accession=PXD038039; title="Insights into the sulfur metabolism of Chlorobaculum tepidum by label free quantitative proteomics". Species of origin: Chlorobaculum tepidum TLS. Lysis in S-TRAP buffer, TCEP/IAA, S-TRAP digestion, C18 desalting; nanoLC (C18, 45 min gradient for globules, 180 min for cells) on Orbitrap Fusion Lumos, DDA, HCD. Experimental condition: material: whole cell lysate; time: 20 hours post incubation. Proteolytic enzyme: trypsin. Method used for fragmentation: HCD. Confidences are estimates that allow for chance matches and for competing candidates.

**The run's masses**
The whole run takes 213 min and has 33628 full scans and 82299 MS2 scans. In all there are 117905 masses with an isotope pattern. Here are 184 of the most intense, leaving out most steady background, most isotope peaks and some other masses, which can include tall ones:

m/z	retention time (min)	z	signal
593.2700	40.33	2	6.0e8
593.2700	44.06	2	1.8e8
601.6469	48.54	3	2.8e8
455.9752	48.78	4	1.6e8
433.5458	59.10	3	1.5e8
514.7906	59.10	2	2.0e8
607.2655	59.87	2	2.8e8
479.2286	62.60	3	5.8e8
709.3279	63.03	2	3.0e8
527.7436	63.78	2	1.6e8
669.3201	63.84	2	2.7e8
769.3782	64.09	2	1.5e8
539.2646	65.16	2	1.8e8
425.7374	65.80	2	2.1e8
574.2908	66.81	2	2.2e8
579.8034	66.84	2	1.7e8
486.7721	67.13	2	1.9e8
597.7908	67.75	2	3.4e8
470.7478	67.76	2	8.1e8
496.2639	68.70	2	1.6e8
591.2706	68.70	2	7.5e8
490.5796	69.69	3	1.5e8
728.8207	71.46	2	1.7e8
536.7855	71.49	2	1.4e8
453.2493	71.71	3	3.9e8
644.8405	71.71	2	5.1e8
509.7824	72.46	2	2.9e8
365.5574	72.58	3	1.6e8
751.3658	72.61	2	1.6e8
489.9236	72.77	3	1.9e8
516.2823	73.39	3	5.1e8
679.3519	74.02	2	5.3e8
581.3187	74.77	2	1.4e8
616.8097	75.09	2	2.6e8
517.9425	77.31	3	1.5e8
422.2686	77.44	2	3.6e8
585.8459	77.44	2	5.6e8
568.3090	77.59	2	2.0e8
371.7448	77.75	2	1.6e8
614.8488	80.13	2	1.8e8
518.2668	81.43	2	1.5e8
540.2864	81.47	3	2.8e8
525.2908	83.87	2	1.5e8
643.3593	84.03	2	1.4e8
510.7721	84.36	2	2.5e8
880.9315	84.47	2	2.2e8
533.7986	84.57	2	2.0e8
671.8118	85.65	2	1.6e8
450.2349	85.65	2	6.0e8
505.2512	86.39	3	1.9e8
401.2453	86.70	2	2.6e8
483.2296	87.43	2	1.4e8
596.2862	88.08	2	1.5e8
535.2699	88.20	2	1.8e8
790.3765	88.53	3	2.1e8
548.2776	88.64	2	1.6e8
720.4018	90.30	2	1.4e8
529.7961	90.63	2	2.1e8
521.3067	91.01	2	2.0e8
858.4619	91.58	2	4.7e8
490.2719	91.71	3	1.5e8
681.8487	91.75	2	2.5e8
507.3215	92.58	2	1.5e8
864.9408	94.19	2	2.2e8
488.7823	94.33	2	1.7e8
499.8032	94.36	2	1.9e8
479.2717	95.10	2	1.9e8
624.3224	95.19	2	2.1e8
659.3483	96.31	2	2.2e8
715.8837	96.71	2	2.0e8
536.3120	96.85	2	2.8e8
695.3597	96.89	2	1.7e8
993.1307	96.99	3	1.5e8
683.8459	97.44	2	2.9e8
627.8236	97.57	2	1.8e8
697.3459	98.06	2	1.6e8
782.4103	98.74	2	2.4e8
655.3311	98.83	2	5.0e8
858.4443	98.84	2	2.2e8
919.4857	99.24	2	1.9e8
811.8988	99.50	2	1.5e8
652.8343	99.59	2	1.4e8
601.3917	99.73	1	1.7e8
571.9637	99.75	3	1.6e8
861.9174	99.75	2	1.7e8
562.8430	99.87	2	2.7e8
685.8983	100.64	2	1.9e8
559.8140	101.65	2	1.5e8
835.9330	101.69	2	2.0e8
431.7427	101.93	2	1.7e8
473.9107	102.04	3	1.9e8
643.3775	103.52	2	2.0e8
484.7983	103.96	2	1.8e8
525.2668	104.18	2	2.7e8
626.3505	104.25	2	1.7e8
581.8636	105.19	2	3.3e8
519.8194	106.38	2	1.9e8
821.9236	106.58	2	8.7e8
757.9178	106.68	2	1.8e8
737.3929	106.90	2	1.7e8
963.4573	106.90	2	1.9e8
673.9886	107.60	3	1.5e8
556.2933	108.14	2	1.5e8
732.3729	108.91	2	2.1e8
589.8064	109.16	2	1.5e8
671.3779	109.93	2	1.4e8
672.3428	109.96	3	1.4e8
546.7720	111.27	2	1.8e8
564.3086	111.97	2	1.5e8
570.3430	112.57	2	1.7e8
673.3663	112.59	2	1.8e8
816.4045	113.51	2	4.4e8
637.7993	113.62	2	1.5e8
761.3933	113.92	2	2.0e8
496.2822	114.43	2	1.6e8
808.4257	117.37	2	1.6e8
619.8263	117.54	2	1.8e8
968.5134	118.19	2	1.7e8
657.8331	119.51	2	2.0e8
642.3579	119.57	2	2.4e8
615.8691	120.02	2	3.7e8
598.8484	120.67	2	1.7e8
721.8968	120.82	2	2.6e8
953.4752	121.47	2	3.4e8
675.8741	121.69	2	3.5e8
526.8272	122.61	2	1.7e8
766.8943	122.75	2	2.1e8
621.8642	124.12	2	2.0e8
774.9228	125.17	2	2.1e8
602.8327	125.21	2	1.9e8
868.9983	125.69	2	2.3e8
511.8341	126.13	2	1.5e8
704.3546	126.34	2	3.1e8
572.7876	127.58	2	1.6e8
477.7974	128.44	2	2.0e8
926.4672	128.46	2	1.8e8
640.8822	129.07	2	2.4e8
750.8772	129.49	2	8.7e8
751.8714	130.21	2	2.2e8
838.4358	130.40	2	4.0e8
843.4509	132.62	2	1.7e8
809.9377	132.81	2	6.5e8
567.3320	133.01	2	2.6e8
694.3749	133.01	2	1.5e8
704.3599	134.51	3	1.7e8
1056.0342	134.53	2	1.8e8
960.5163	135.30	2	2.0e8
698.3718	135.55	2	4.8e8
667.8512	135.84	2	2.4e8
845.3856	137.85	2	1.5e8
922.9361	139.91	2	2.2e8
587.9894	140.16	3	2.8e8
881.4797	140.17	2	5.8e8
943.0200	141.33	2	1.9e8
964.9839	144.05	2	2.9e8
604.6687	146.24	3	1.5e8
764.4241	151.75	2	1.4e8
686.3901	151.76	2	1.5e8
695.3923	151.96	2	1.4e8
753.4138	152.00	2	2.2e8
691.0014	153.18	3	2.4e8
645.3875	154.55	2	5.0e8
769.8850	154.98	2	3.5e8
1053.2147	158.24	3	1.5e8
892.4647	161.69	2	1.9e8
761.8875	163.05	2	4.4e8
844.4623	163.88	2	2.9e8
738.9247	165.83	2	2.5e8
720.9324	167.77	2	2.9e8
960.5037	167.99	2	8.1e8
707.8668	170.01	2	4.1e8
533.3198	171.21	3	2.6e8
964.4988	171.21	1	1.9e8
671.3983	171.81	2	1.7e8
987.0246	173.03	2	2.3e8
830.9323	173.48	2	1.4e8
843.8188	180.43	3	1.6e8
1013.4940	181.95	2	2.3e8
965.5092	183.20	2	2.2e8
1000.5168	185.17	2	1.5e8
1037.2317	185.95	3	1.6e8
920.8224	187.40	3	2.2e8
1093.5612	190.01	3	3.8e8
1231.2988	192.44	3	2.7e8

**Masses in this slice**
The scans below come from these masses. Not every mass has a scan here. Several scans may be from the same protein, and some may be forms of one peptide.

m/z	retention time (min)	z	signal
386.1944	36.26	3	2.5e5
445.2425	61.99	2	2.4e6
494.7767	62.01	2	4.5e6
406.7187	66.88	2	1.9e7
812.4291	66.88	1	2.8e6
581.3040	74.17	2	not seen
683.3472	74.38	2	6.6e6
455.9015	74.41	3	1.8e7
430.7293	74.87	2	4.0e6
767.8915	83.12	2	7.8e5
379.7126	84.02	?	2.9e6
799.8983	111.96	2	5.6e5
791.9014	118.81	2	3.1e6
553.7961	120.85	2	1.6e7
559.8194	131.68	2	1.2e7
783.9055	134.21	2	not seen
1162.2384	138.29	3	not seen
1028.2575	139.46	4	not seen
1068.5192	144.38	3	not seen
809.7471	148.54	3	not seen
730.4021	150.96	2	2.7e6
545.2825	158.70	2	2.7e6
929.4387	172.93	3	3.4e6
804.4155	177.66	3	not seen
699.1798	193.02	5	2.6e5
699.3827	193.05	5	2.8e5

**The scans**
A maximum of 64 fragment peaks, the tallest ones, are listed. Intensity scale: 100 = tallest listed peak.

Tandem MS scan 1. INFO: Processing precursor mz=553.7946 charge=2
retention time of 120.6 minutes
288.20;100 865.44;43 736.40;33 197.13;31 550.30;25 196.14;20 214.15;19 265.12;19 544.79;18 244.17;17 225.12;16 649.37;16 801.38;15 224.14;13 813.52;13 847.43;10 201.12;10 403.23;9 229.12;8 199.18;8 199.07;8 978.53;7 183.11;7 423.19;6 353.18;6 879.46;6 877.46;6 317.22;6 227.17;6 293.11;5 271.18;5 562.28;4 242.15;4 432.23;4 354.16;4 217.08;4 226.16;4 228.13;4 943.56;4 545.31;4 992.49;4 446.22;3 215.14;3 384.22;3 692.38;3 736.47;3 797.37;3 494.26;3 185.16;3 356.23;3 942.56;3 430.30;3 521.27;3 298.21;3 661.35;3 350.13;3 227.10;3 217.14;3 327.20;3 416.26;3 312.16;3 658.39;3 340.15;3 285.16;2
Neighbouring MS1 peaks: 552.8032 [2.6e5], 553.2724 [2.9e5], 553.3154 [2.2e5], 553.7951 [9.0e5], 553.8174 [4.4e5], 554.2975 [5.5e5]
Annotated peaks: 199.07 is int(ES-H2O), 201.12 is int(DI-CO), 214.15 is a2, 217.08 is int(ES), 224.14 is b2-H2O, 225.12 is b2-NH3, 229.12 is int(DI), 242.15 is b2, 271.18 is y2-NH3, 288.20 is y2, 353.18 is b3-H2O, 354.16 is b3-NH3, 403.23 is y3, 544.79 is precursor-H2O(2+), 550.30 is y4, 649.37 is y5, 736.40 is y6, 801.38 is b7-H2O, 847.43 is y7-H2O, 865.44 is y7, 978.53 is y8
Candidate sequences:
  QLESVFDIR, 0.99
From: Vitamin B12-dependent ribonucleotide reductase (CT0578, Q8KEV4)
Apparently also in the isolation window: YEGLNVIGLK, charge 2, m/z 553.32; its peaks: 293.11 is b2, 317.22 is y3, 350.13 is b3, 430.30 is y4, 813.52 is y8, 942.56 is y9

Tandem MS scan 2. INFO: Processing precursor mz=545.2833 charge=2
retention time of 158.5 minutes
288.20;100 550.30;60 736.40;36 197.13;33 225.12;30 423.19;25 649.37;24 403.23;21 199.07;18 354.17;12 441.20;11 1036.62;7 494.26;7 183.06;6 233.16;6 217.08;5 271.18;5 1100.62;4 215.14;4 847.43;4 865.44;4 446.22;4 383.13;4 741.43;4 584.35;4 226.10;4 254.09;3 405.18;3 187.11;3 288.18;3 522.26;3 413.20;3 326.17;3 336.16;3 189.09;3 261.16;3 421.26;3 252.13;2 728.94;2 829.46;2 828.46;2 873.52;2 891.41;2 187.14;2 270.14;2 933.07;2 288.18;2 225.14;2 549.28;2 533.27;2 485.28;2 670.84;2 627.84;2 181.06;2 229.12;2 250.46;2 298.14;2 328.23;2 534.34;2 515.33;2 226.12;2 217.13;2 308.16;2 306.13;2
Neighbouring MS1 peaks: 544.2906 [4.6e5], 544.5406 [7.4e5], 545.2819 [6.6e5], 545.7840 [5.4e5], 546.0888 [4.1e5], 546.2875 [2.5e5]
Compared with scan 1, the neutral mass is about 17.02 Da lighter. Recurring here: scan 1's y2, y3, y4, y5, y6 and y7. Moved by the same mass: that scan's b2 to 225.12.
Annotated peaks: 187.11 is int(SV), 189.09 is int(ES-CO), 197.13 is a2, 199.07 is int(ES-H2O), 217.08 is int(ES), 225.12 is b2, 229.12 is int(DI), 271.18 is y2-NH3, 288.20 is y2, 326.17 is a3, 336.16 is b3-H2O, 354.17 is b3, 403.23 is y3, 413.20 is a4, 423.19 is b4-H2O, 441.20 is b4, 522.26 is b5-H2O, 533.27 is y4-NH3, 550.30 is y4, 649.37 is y5, 736.40 is y6, 847.43 is y7-H2O, 865.44 is y7
Candidate sequences:
  (pyro)-QLESVFDIR, 0.99
From: Vitamin B12-dependent ribonucleotide reductase (CT0578, Q8KEV4)

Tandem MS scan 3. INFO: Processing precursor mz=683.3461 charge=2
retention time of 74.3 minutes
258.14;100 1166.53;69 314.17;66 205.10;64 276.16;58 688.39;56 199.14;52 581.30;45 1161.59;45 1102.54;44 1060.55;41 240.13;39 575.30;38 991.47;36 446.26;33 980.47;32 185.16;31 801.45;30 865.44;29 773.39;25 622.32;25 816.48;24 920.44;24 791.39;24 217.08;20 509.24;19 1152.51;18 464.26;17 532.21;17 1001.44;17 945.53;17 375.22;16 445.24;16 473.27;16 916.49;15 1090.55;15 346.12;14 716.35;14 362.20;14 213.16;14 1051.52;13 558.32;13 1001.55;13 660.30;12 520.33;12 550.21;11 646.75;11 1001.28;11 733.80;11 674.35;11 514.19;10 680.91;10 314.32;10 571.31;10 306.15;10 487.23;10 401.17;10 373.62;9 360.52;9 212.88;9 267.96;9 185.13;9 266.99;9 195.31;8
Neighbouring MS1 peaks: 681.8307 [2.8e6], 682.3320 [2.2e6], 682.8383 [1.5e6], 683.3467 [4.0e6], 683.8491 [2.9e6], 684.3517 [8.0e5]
Annotated peaks: 205.10 is b2, 217.08 is int(TD), 258.14 is y2-H2O, 276.16 is y2, 306.15 is b3, 346.12 is int(TDE), 375.22 is y3, 446.26 is y4, 464.26 is y8-H2O(2+), 473.27 is y8(2+), 487.23 is b9-H2O(2+), 532.21 is b5-H2O, 550.21 is b5, 575.30 is y5, 581.30 is y10(2+), 660.30 is b6-H2O, 674.35 is precursor-H2O(2+), 688.39 is y6, 773.39 is b7-H2O, 791.39 is b7, 816.48 is y7, 920.44 is b8, 945.53 is y8, 991.47 is b9, 1060.55 is y9, 1090.55 is b10, 1161.59 is y10
Candidate sequences:
  GFTDEKIEAVEK, 0.99
From: Vitamin B12-dependent ribonucleotide reductase (CT0578, Q8KEV4)
Apparently also in the isolation window: VVDADGSVLM(ox)SQK, charge 2, m/z 682.84; its peaks: 199.14 is b2, 314.17 is b3, 362.20 is y3, 509.24 is y4, 622.32 is y5, 865.44 is y8, 980.47 is y9, 1166.53 is y11

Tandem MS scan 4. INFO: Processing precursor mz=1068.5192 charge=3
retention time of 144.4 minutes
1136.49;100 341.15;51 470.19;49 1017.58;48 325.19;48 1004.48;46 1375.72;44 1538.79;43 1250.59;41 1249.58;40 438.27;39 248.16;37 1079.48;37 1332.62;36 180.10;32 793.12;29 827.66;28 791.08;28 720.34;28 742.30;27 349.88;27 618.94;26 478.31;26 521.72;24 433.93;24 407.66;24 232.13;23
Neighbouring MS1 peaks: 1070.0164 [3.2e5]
Annotated peaks: 180.10 is y3-H2O(2+), 248.16 is y2, 325.19 is int(PLN), 341.15 is int(PQD), 438.27 is int(PLNI), 470.19 is int(PQDE), 720.34 is y6, 1079.48 is y9, 1136.49 is y10, 1249.58 is y11, 1250.59 is y11 iso1, 1332.62 is y24(2+)
Candidate sequences:
  LSQPLNISNASPQDEVIM(ox)LGTEEDLDETK isolated at M+1, 0.55
From: Vitamin B12-dependent ribonucleotide reductase (CT0578, Q8KEV4), if the peptide is right

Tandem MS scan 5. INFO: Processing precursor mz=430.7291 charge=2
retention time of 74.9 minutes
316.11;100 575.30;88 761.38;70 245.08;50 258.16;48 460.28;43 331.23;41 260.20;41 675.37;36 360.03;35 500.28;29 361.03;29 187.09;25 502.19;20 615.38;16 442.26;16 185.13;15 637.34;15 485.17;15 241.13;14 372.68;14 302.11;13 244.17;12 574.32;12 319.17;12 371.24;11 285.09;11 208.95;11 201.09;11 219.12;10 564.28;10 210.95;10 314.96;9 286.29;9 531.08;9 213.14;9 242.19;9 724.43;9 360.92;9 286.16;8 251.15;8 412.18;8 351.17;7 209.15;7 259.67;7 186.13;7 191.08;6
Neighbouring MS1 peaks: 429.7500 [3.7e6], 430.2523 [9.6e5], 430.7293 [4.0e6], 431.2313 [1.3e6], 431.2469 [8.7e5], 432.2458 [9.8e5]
Annotated peaks: 242.19 is y2-H2O, 258.16 is a2, 260.20 is y2, 286.16 is b2, 316.11 is int(DEA), 331.23 is y3, 372.68 is y6-NH3(2+), 442.26 is y4-H2O, 460.28 is y4, 502.19 is int(WDEA), 575.30 is y5, 761.38 is y6
Candidate sequences:
  VWDEALK, 0.99
From: Vitamin B12-dependent ribonucleotide reductase (CT0578, Q8KEV4)

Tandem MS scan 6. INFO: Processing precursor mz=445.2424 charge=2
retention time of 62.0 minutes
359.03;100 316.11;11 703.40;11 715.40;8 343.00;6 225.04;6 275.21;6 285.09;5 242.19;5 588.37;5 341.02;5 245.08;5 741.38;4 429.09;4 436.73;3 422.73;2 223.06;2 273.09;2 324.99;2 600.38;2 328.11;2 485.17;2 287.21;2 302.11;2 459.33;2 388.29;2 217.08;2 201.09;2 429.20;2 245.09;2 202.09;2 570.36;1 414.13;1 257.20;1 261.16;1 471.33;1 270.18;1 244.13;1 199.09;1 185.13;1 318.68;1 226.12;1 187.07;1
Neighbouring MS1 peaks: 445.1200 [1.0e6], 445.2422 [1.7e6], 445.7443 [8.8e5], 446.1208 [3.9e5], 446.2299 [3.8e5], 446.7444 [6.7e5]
Annotated peaks: 257.20 is y2-H2O, 275.21 is y2, 302.11 is b2, 388.29 is y3, 436.73 is precursor-NH3(2+), 459.33 is y4, 570.36 is y5-H2O, 588.37 is y5, 703.40 is y6
Candidate sequences:
  WDEALKK, 0.90
From: Vitamin B12-dependent ribonucleotide reductase (CT0578, Q8KEV4)

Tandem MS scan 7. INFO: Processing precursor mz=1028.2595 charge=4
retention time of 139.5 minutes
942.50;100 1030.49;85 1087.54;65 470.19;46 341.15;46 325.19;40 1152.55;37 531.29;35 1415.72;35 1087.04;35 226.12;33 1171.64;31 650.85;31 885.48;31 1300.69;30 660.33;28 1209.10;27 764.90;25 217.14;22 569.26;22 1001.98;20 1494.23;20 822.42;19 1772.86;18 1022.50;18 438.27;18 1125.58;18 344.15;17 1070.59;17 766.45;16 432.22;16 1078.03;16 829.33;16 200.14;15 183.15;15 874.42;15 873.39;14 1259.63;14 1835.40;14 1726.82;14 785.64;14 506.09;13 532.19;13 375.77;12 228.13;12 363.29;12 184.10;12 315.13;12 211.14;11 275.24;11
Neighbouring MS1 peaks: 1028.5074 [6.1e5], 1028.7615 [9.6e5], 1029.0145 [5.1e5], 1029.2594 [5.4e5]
Annotated peaks: 183.15 is int(PL-CO), 200.14 is int(LN-CO), 211.14 is int(PL), 226.12 is int(QP), 228.13 is int(LN), 325.19 is int(PLN), 341.15 is int(PQD), 344.15 is int(DEV), 432.22 is y3, 438.27 is int(PLNI), 470.19 is int(PQDE), 531.29 is y4, 569.26 is int(PQDEV), 650.85 is y11(2+), 660.33 is y5, 764.90 is y13(2+), 766.45 is b7, 822.42 is y14(2+), 885.48 is y7, 942.50 is y8, 1001.98 is y17(2+), 1030.49 is y18(2+), 1070.59 is y9, 1078.03 is y19-H2O(2+), 1087.04 is y19(2+), 1087.54 is y19(2+) iso1, 1125.58 is b11, 1152.55 is y20(2+), 1171.64 is y10, 1209.10 is y21(2+), 1300.69 is y11, 1415.72 is y12, 1772.86 is y15
Candidate sequences:
  LSQPLNISNASPQDEVIMLGTEEDLDETKGPKEVQER, 0.99
From: Vitamin B12-dependent ribonucleotide reductase (CT0578, Q8KEV4)

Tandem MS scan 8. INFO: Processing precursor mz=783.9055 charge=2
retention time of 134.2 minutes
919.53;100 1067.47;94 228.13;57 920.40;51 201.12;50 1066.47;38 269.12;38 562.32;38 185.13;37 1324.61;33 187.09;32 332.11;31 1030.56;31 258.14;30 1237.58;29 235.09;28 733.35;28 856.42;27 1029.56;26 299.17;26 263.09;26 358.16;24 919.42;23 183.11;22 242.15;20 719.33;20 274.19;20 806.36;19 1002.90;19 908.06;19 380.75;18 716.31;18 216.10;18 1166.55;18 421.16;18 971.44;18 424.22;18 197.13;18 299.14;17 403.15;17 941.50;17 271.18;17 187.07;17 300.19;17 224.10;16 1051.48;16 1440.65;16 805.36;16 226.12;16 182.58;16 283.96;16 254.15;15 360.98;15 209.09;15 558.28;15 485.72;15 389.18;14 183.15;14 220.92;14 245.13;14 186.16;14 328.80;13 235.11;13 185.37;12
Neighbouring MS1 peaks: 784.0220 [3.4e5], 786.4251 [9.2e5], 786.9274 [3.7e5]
Annotated peaks: 235.09 is a2, 263.09 is b2, 332.11 is b3-H2O, 403.15 is b4-H2O, 421.16 is b4, 562.32 is y6, 919.53 is y9, 1029.56 is y10-H2O, 1030.56 is y10-NH3
Candidate sequences:
  MMSAVQPFISGAISK, 0.90
From: Vitamin B12-dependent ribonucleotide reductase (CT0578, Q8KEV4)

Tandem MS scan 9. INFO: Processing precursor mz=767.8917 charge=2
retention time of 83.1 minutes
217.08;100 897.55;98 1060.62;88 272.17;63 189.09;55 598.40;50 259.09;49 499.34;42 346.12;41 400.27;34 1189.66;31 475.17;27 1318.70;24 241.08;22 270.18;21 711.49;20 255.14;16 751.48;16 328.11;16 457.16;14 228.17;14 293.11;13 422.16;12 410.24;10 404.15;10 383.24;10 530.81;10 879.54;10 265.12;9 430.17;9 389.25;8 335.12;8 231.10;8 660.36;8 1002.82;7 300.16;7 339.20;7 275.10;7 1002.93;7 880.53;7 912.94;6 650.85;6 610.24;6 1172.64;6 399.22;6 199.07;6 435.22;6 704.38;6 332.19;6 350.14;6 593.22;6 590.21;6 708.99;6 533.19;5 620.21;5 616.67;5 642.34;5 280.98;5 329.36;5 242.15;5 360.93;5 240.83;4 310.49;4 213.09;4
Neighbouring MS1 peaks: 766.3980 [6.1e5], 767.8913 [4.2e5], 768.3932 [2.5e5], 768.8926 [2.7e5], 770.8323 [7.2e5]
Annotated peaks: 189.09 is a2, 199.07 is b2-H2O, 217.08 is b2, 228.17 is int(VK), 231.10 is int(EE-CO), 241.08 is int(EE-H2O), 255.14 is y2-NH3, 259.09 is int(EE), 265.12 is int(EY-CO), 270.18 is int(GLV), 272.17 is y2, 275.10 is int(EY-H2O), 293.11 is int(EY), 300.16 is int(EGL), 328.11 is b3-H2O, 346.12 is b3, 350.14 is int(YEG), 383.24 is y3-NH3, 399.22 is int(EGLV), 400.27 is y3, 404.15 is int(EEY-H2O), 422.16 is int(EEY), 457.16 is b4-H2O, 475.17 is b4, 499.34 is y4, 530.81 is y9(2+), 598.40 is y5, 620.21 is b5-H2O, 650.85 is y11-H2O(2+), 711.49 is y6, 751.48 is y7-NH3, 879.54 is y8-H2O, 880.53 is y8-NH3, 897.55 is y8, 1060.62 is y9, 1189.66 is y10, 1318.70 is y11
Candidate sequences:
  SEEEYEGLVVKPR, 0.99
From: Vitamin B12-dependent ribonucleotide reductase (CT0578, Q8KEV4)

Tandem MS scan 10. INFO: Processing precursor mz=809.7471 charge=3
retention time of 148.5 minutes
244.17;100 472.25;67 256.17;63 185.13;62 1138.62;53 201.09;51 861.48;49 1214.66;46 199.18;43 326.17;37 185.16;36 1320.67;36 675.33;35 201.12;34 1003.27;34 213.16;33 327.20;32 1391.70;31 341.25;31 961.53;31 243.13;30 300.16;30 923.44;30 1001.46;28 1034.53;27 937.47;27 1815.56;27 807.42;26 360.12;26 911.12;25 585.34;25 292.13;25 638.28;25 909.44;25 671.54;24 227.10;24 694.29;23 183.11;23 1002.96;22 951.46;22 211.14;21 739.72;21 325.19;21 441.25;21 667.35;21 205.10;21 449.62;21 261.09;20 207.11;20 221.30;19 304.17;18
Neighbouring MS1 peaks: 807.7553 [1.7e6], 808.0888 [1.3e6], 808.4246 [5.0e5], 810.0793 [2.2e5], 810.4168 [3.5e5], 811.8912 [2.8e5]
Annotated peaks: 185.13 is b2, 201.12 is y2-NH3, 256.17 is b3, 638.28 is y6, 675.33 is y7-CH4SO, 937.47 is y9-CH4SO, 1001.46 is y9
Candidate sequences:
  ALAIAGGIAAIM(ox)TGQAYVTSADM(ox)AK, 0.60
From: Vitamin B12-dependent ribonucleotide reductase (CT0578, Q8KEV4), if the peptide is right

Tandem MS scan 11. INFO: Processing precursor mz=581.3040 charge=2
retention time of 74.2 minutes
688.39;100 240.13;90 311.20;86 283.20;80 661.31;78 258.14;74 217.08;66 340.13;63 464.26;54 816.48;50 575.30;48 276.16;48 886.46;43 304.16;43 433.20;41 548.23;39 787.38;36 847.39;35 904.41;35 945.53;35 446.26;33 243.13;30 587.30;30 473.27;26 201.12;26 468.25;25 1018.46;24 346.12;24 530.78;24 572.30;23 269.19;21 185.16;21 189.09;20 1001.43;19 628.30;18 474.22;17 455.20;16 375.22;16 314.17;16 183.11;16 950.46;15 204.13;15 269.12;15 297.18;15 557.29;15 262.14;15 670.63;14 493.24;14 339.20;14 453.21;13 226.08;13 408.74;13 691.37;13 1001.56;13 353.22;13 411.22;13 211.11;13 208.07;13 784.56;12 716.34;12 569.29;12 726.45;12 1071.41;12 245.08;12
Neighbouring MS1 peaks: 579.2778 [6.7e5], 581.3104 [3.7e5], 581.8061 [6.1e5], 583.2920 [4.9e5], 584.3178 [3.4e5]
Compared with scan 3, the neutral mass is about 204.08 Da lighter. Shared peaks include that scan's y2, y3, y4, y5, y6, y7, y8 and y8(2+). Shifted by that mass: scan 3's b5 to 346.12 (b3 here), b7 to 587.30 (b5 here), b8 to 716.34 (b6 here), b9 to 787.38 (b7 here), b10 to 886.46 (b8 here).
Annotated peaks: 189.09 is a2, 217.08 is b2, 243.13 is int(IE), 245.08 is int(DE), 258.14 is y2-H2O, 276.16 is y2, 314.17 is int(IEA), 346.12 is b3, 375.22 is y3, 408.74 is y7(2+), 446.26 is y4, 464.26 is y8-H2O(2+), 473.27 is y8(2+), 474.22 is b4, 530.78 is y9(2+), 557.29 is y5-H2O, 569.29 is b5-H2O, 572.30 is precursor-H2O(2+), 575.30 is y5, 587.30 is b5, 688.39 is y6, 716.34 is b6, 787.38 is b7, 816.48 is y7, 886.46 is b8, 945.53 is y8
Candidate sequences:
  TDEKIEAVEK, 0.99
From: Vitamin B12-dependent ribonucleotide reductase (CT0578, Q8KEV4)

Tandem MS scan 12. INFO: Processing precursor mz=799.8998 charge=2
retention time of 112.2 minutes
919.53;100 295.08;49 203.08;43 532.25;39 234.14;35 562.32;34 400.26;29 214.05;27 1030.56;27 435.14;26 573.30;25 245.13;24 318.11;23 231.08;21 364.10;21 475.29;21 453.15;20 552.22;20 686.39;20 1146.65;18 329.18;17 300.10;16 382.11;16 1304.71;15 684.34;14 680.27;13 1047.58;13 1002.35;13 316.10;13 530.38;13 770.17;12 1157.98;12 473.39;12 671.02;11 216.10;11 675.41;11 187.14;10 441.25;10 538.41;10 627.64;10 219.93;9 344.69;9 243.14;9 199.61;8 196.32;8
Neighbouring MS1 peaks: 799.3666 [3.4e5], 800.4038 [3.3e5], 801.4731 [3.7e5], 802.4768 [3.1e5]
Relative to scan 8, this peptide measures about 31.99 Da heavier. The peaks in common include that scan's y6 and y9. Shifted by that mass: that scan's b2 to 295.08, b4 to 453.15.
Annotated peaks: 216.10 is int(SGA), 231.08 is b2-CH4SO, 234.14 is y2, 245.13 is int(PF), 295.08 is b2, 318.11 is b3-CH4SO, 329.18 is int(ISGA), 364.10 is b3-H2O, 382.11 is b3, 400.26 is y4-H2O, 435.14 is b4-H2O, 453.15 is b4, 475.29 is y5, 552.22 is b5, 562.32 is y6, 573.30 is int(PFISGA), 675.41 is y7, 680.27 is b6, 919.53 is y9, 1030.56 is y10-NH3, 1047.58 is y10, 1146.65 is y11, 1304.71 is y13
Candidate sequences:
  M(ox)M(ox)SAVQPFISGAISK, 0.99
From: Vitamin B12-dependent ribonucleotide reductase (CT0578, Q8KEV4)

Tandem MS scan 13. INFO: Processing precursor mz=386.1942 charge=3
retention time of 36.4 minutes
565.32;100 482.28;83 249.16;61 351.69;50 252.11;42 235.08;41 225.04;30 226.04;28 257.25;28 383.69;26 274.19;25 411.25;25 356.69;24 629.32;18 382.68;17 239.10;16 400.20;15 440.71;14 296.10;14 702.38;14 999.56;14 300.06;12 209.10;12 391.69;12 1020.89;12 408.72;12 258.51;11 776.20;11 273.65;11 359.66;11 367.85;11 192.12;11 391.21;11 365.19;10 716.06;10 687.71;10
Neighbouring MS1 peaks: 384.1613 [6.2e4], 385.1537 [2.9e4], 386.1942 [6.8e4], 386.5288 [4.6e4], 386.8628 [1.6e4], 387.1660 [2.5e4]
Annotated peaks: 249.16 is a2, 274.19 is y2, 351.69 is y6-CH4SO(2+), 365.19 is int(INH), 383.69 is y6(2+), 408.72 is y7-CH4SO(2+), 411.25 is y3, 440.71 is y7(2+), 482.28 is y4, 565.32 is y5-CH4SO, 629.32 is y5, 702.38 is y6-CH4SO
Candidate sequences:
  YINHM(ox)AHVR, 0.99
From: Vitamin B12-dependent ribonucleotide reductase (CT0578, Q8KEV4)

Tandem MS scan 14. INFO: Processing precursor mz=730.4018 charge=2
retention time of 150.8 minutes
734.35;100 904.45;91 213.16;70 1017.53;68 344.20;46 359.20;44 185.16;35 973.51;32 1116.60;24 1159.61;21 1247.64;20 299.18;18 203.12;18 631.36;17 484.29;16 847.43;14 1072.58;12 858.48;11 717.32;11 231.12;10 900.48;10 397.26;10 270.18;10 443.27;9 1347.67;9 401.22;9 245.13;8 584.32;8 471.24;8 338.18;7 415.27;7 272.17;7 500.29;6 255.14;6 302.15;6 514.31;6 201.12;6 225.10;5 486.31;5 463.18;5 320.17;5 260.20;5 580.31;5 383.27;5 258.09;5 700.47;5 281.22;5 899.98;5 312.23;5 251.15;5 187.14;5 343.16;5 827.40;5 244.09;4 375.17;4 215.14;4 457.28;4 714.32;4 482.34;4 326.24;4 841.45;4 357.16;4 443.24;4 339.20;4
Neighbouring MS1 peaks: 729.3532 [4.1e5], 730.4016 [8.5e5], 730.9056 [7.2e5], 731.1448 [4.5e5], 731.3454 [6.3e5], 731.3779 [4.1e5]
Annotated peaks: 185.16 is a2, 203.12 is int(MV-CO), 213.16 is b2, 231.12 is int(MV), 245.13 is int(LM), 255.14 is y2-NH3, 270.18 is int(VLG), 272.17 is y2, 344.20 is b3, 359.20 is y3, 383.27 is int(VLGI), 401.22 is int(MVLG), 415.27 is a4, 443.27 is b4, 457.28 is int(LMVL), 463.18 is int(PYDS), 717.32 is y6-NH3, 734.35 is y6, 847.43 is y7, 904.45 is y8, 1017.53 is y9, 1116.60 is y10, 1247.64 is y11
Candidate sequences:
  VLMVLGIPYDSPR, 0.99
From: Vitamin B12-dependent ribonucleotide reductase (CT0578, Q8KEV4)

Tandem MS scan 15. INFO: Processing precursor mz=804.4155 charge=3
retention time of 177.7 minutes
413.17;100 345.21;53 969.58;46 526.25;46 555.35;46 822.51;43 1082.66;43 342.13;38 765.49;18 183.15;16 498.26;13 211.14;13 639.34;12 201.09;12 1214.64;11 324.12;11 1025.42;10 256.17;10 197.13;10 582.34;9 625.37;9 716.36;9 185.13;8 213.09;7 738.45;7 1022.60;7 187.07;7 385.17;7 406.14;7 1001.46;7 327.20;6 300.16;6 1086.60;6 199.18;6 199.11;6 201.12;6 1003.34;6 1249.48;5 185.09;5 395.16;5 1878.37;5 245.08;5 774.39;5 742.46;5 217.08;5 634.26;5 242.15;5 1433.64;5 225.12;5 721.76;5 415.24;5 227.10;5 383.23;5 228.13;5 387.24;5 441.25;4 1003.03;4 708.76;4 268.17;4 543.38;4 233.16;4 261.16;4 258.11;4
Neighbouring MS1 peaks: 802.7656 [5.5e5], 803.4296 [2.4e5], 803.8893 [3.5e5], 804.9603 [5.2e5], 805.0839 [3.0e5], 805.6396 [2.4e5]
Annotated peaks: 185.13 is b2, 201.12 is y2-NH3, 256.17 is b3, 738.45 is b9, 1001.46 is y9
Candidate sequences:
  ALAIAGGIAAIMTGQAYVTSADM(ox)AK, 0.55
From: Vitamin B12-dependent ribonucleotide reductase (CT0578, Q8KEV4), if the peptide is right

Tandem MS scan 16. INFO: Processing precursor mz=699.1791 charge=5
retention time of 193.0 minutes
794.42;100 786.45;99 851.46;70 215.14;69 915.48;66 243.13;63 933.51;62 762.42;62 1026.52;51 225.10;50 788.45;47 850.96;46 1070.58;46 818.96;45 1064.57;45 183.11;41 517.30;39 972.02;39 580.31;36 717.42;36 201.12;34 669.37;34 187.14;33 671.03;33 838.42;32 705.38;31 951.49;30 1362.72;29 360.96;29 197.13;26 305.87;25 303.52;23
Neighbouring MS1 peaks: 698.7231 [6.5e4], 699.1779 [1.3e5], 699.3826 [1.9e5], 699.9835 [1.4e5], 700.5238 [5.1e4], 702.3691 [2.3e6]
Annotated peaks: 183.11 is int(TV-H2O), 187.14 is a2, 197.13 is b2-H2O, 201.12 is int(TV), 215.14 is b2, 243.13 is int(EL), 762.42 is y14-CH4SO(2+), 786.45 is y7, 794.42 is y14(2+), 818.96 is y15-CH4SO(2+), 850.96 is y15(2+), 851.46 is y15(2+) iso1, 915.48 is y16(2+), 933.51 is y8, 951.49 is b9, 972.02 is y17(2+), 1064.57 is b10, 1070.58 is y9
Candidate sequences:
  ITELQHASALWTVVLEISVLM(ox)AHFPSKDIAR, 0.90
From: Vitamin B12-dependent ribonucleotide reductase (CT0578, Q8KEV4)

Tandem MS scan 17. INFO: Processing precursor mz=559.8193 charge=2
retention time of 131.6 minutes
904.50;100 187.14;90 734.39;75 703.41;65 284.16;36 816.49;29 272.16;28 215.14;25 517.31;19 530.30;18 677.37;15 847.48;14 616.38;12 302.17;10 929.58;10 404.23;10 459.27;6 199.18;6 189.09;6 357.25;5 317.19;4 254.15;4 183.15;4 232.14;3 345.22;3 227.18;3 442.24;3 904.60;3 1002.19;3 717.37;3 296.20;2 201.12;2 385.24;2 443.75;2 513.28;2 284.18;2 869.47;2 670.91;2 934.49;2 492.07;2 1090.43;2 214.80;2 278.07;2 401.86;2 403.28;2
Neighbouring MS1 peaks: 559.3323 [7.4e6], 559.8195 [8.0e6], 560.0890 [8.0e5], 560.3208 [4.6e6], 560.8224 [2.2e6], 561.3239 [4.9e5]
Annotated peaks: 187.14 is a2, 215.14 is b2, 232.14 is y2, 254.15 is b3-H2O, 272.16 is b3, 345.22 is y3, 357.25 is a4, 385.24 is b4, 442.24 is y4-NH3, 459.27 is y4, 513.28 is y5-NH3, 530.30 is y5, 677.37 is y6, 717.37 is y7-NH3, 734.39 is y7, 847.48 is y8, 904.50 is y9
Candidate sequences:
  TLGLGFANLGR, 0.99
From: Vitamin B12-dependent ribonucleotide reductase (CT0578, Q8KEV4)

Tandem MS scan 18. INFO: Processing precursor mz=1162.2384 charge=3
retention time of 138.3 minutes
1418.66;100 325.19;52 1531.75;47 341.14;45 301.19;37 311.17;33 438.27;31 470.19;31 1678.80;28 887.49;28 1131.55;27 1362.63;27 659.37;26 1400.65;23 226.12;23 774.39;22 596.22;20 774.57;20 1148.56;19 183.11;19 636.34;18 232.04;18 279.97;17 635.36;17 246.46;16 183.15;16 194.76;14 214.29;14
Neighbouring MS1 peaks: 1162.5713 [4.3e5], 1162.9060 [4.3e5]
Annotated peaks: 183.11 is b2-H2O, 226.12 is int(QP), 301.19 is y3, 311.17 is b3-H2O, 325.19 is int(PLN), 341.14 is int(PQD), 438.27 is int(PLNI), 470.19 is int(PQDE), 635.36 is b6-H2O, 636.34 is b6-NH3, 659.37 is y6, 774.39 is y7, 887.49 is y8, 1131.55 is y10, 1400.65 is y13-H2O, 1418.66 is y13, 1531.75 is y14, 1678.80 is y15
Candidate sequences:
  LSQPLNISNASPQDEVIM(ox)LGTEEDLDETKGPK, 0.90
From: Vitamin B12-dependent ribonucleotide reductase (CT0578, Q8KEV4)

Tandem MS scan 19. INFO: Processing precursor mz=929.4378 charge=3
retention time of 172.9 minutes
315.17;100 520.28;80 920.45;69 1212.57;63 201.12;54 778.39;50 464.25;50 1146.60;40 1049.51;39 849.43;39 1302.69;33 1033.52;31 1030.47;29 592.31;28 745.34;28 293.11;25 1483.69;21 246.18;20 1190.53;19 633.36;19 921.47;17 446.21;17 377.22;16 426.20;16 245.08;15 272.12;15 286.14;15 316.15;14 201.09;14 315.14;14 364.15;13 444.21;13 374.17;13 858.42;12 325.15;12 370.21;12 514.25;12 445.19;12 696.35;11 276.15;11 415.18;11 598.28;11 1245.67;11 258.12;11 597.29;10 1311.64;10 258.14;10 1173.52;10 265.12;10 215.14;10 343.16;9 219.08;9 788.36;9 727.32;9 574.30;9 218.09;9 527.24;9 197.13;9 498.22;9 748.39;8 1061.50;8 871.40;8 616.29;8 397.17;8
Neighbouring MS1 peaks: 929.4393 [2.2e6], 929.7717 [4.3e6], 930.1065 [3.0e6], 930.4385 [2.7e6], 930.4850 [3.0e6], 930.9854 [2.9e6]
Annotated peaks: 201.09 is int(AE), 201.12 is b2, 219.08 is int(SM), 246.18 is y2, 258.12 is int(AW), 265.12 is int(YE-CO), 272.12 is int(PSS), 286.14 is int(IGD), 293.11 is int(YE), 315.14 is int(WQ), 315.17 is b3, 343.16 is int(PSSA), 364.15 is int(YEA), 377.22 is y3, 415.18 is int(EIGD), 444.21 is int(PSSAT), 446.21 is b4, 464.25 is y4, 574.30 is y5-H2O, 592.31 is y5, 778.39 is y6, 788.36 is b8, 849.43 is y7, 871.40 is b9-H2O, 1049.51 is y9, 1061.50 is b11, 1173.52 is b12-NH3, 1190.53 is b12, 1212.57 is y10, 1311.64 is y11, 1483.69 is y13
Candidate sequences:
  TVNMPSSATTAEIGDVYEAAWQSMVK, 0.99
From: Vitamin B12-dependent ribonucleotide reductase (CT0578, Q8KEV4)

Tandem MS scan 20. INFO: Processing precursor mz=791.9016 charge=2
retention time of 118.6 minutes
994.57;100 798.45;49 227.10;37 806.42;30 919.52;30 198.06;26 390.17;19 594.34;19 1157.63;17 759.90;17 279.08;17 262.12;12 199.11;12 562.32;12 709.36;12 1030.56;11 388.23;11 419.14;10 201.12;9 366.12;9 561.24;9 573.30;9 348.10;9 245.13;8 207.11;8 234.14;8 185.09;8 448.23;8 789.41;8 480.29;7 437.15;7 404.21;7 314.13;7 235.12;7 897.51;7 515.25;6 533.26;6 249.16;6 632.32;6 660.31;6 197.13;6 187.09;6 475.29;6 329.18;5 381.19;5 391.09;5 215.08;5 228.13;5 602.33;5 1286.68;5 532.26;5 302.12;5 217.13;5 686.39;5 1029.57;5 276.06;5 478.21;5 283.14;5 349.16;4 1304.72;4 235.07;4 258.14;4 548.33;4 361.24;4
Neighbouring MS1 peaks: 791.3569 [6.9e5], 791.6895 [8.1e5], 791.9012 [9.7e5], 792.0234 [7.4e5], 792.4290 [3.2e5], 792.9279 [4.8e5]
Relative to scan 12, the neutral mass is about 16.00 Da lighter. The peaks in common include scan 12's y2, y5, y6, y9 and y13. Shifted by that mass: that scan's b2 to 279.08, b3 to 366.12, b4 to 437.15.
Annotated peaks: 215.08 is b2-CH4SO, 234.14 is y2, 279.08 is b2, 302.12 is b3-CH4SO, 348.10 is b3-H2O, 366.12 is b3, 419.14 is b4-H2O, 437.15 is b4, 475.29 is y5, 562.32 is y6, 919.52 is y9, 1029.57 is y10-H2O, 1030.56 is y10-NH3, 1304.72 is y13
Candidate sequences:
  MM(ox)SAVQPFISGAISK, 0.55
  M(ox)MSAVQPFISGAISK, 0.45
The doubt is over which residue is modified.
From: Vitamin B12-dependent ribonucleotide reductase (CT0578, Q8KEV4)
Apparently also in the isolation window: ISPEYPVPVVDVNR, charge 2, m/z 792.42; its peaks: 201.12 is b2, 388.23 is y3, 602.33 is y5, 798.45 is y7, 897.51 is y8, 994.57 is y9, 1157.63 is y10, 1286.68 is y11

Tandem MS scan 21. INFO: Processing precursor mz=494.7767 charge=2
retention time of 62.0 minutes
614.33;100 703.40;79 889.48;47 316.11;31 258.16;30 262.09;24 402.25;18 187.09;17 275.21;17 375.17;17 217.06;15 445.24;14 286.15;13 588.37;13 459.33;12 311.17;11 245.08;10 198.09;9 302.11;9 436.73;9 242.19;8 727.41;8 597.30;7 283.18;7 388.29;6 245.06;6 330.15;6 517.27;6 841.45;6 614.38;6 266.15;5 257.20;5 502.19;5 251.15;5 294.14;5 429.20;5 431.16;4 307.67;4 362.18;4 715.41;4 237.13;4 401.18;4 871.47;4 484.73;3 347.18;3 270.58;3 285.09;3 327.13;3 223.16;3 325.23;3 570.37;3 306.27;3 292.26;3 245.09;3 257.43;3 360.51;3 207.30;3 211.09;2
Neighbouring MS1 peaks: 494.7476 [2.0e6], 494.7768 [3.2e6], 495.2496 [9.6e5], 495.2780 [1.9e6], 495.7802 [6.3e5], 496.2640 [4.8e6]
Relative to scan 6, this peptide measures about 99.07 Da heavier. The two peak together, so the shorter may have broken off the longer in the ion source. The peaks in common include that scan's y2, y3, y4, y5 and y6. Moved by the same mass: scan 6's b2 to 401.18 (b3 here).
Annotated peaks: 257.20 is y2-H2O, 258.16 is a2, 275.21 is y2, 286.15 is b2, 316.11 is int(DEA), 388.29 is y3, 401.18 is b3, 429.20 is int(DEAL), 431.16 is int(WDE), 436.73 is y7-NH3(2+), 445.24 is y7(2+), 459.33 is y4, 502.19 is int(WDEA), 570.37 is y5-H2O, 588.37 is y5, 703.40 is y6, 871.47 is y7-H2O, 889.48 is y7
Candidate sequences:
  VWDEALKK, 0.99
From: Vitamin B12-dependent ribonucleotide reductase (CT0578, Q8KEV4)
Apparently also in the isolation window: M(ox)NIPDNLR, charge 2, m/z 494.75; its peaks: 262.09 is b2, 375.17 is b3, 402.25 is y3, 517.27 is y4, 614.33 is y5, 727.41 is y6, 841.45 is y7

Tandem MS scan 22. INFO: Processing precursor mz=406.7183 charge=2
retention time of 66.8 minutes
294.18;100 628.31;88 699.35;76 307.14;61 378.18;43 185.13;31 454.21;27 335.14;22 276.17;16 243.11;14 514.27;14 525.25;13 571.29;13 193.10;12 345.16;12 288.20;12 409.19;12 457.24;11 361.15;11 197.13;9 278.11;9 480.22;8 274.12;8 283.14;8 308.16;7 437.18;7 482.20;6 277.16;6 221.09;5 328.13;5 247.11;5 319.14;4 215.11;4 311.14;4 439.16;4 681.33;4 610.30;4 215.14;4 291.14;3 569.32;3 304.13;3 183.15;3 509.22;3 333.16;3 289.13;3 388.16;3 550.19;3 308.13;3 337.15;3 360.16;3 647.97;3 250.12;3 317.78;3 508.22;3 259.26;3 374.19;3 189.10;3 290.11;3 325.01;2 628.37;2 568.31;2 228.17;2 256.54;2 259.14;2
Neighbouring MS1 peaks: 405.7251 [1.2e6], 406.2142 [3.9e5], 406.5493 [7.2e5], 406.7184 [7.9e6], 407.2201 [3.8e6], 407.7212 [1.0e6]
Annotated peaks: 185.13 is b2, 193.10 is int(GY-CO), 221.09 is int(GY), 243.11 is int(AGGG), 276.17 is y2-H2O, 277.16 is y2-NH3, 278.11 is int(GGY), 283.14 is int(YF-CO), 294.18 is y2, 311.14 is int(YF), 335.14 is int(GGGY), 457.24 is y3, 514.27 is y4, 571.29 is y5, 628.31 is y6, 699.35 is y7
Candidate sequences:
  LAGGGYFK, 0.99
From: Vitamin B12-dependent ribonucleotide reductase (CT0578, Q8KEV4)

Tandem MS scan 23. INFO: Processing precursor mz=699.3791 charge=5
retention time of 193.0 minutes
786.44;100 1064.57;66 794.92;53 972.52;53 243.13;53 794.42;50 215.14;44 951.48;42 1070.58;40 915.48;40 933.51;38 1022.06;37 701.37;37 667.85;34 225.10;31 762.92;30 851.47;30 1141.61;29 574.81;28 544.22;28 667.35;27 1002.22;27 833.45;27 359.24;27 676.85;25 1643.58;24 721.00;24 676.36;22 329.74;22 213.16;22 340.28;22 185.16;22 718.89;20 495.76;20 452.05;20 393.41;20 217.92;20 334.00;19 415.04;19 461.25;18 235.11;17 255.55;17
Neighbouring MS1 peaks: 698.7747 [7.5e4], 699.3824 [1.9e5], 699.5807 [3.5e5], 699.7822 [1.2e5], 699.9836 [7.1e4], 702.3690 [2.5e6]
Annotated peaks: 185.16 is int(VL-CO), 213.16 is int(VL), 215.14 is b2, 243.13 is int(EL), 359.24 is y3, 667.35 is b12-H2O(2+), 667.85 is b12-NH3(2+), 676.36 is b12(2+), 701.37 is y12(2+), 786.44 is y7, 794.42 is y14(2+), 794.92 is y14(2+) iso1, 915.48 is y16(2+), 933.51 is y8, 951.48 is b9, 1064.57 is b10, 1070.58 is y9, 1141.61 is y10
Candidate sequences:
  ITELQHASALWTVVLEISVLM(ox)AHFPSKDIAR isolated at M+1, 0.90
From: Vitamin B12-dependent ribonucleotide reductase (CT0578, Q8KEV4)

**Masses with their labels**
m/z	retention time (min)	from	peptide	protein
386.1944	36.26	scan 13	YINHM(ox)AHVR	Vitamin B12-dependent ribonucleotide reductase (Q8KEV4)
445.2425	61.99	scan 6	WDEALKK	Vitamin B12-dependent ribonucleotide reductase (Q8KEV4)
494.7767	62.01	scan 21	VWDEALKK	Vitamin B12-dependent ribonucleotide reductase (Q8KEV4)
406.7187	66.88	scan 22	LAGGGYFK	Vitamin B12-dependent ribonucleotide reductase (Q8KEV4)
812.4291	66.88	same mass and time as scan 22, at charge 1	LAGGGYFK	Vitamin B12-dependent ribonucleotide reductase (Q8KEV4)
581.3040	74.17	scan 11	TDEKIEAVEK	Vitamin B12-dependent ribonucleotide reductase (Q8KEV4)
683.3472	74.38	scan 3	GFTDEKIEAVEK	Vitamin B12-dependent ribonucleotide reductase (Q8KEV4)
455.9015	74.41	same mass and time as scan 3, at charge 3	GFTDEKIEAVEK	Vitamin B12-dependent ribonucleotide reductase (Q8KEV4)
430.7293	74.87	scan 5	VWDEALK	Vitamin B12-dependent ribonucleotide reductase (Q8KEV4)
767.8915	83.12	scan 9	SEEEYEGLVVKPR	Vitamin B12-dependent ribonucleotide reductase (Q8KEV4)
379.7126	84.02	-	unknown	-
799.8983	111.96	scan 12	M(ox)M(ox)SAVQPFISGAISK	Vitamin B12-dependent ribonucleotide reductase (Q8KEV4)
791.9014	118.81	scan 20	MM(ox)SAVQPFISGAISK (site uncertain)	Vitamin B12-dependent ribonucleotide reductase (Q8KEV4)
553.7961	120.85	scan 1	QLESVFDIR	Vitamin B12-dependent ribonucleotide reductase (Q8KEV4)
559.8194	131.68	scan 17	TLGLGFANLGR	Vitamin B12-dependent ribonucleotide reductase (Q8KEV4)
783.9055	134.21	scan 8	MMSAVQPFISGAISK	Vitamin B12-dependent ribonucleotide reductase (Q8KEV4)
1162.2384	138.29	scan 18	LSQPLNISNASPQDEVIM(ox)LGTEEDLDETKGPK	Vitamin B12-dependent ribonucleotide reductase (Q8KEV4)
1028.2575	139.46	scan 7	LSQPLNISNASPQDEVIMLGTEEDLDETKGPKEVQER	Vitamin B12-dependent ribonucleotide reductase (Q8KEV4)
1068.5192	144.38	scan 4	LSQPLNISNASPQDEVIM(ox)LGTEEDLDETK isolated at M+1 (uncertain)	Vitamin B12-dependent ribonucleotide reductase (Q8KEV4), if the peptide is right
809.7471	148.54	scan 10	ALAIAGGIAAIM(ox)TGQAYVTSADM(ox)AK (uncertain)	Vitamin B12-dependent ribonucleotide reductase (Q8KEV4), if the peptide is right
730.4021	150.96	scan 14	VLMVLGIPYDSPR	Vitamin B12-dependent ribonucleotide reductase (Q8KEV4)
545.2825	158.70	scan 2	(pyro)-QLESVFDIR	Vitamin B12-dependent ribonucleotide reductase (Q8KEV4)
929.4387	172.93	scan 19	TVNMPSSATTAEIGDVYEAAWQSMVK	Vitamin B12-dependent ribonucleotide reductase (Q8KEV4)
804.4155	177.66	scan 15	ALAIAGGIAAIMTGQAYVTSADM(ox)AK (uncertain)	Vitamin B12-dependent ribonucleotide reductase (Q8KEV4), if the peptide is right
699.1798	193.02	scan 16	ITELQHASALWTVVLEISVLM(ox)AHFPSKDIAR	Vitamin B12-dependent ribonucleotide reductase (Q8KEV4)
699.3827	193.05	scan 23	ITELQHASALWTVVLEISVLM(ox)AHFPSKDIAR isolated at M+1	Vitamin B12-dependent ribonucleotide reductase (Q8KEV4)

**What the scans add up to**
- Scans 1, 2, 3, 5, 6, 7, 8, 9, 11, 12, 13, 14, 16, 17, 18, 19, 20, 21, 22 and 23: 16 peptides of Vitamin B12-dependent ribonucleotide reductase (CT0578, Q8KEV4). These scans cover residues 460-490, 497-520, 575-587, 605-612, 655-662, 710-730, 811-860 and 871-907 of its 1129 residues. Scans 4, 10 and 15 may belong here too.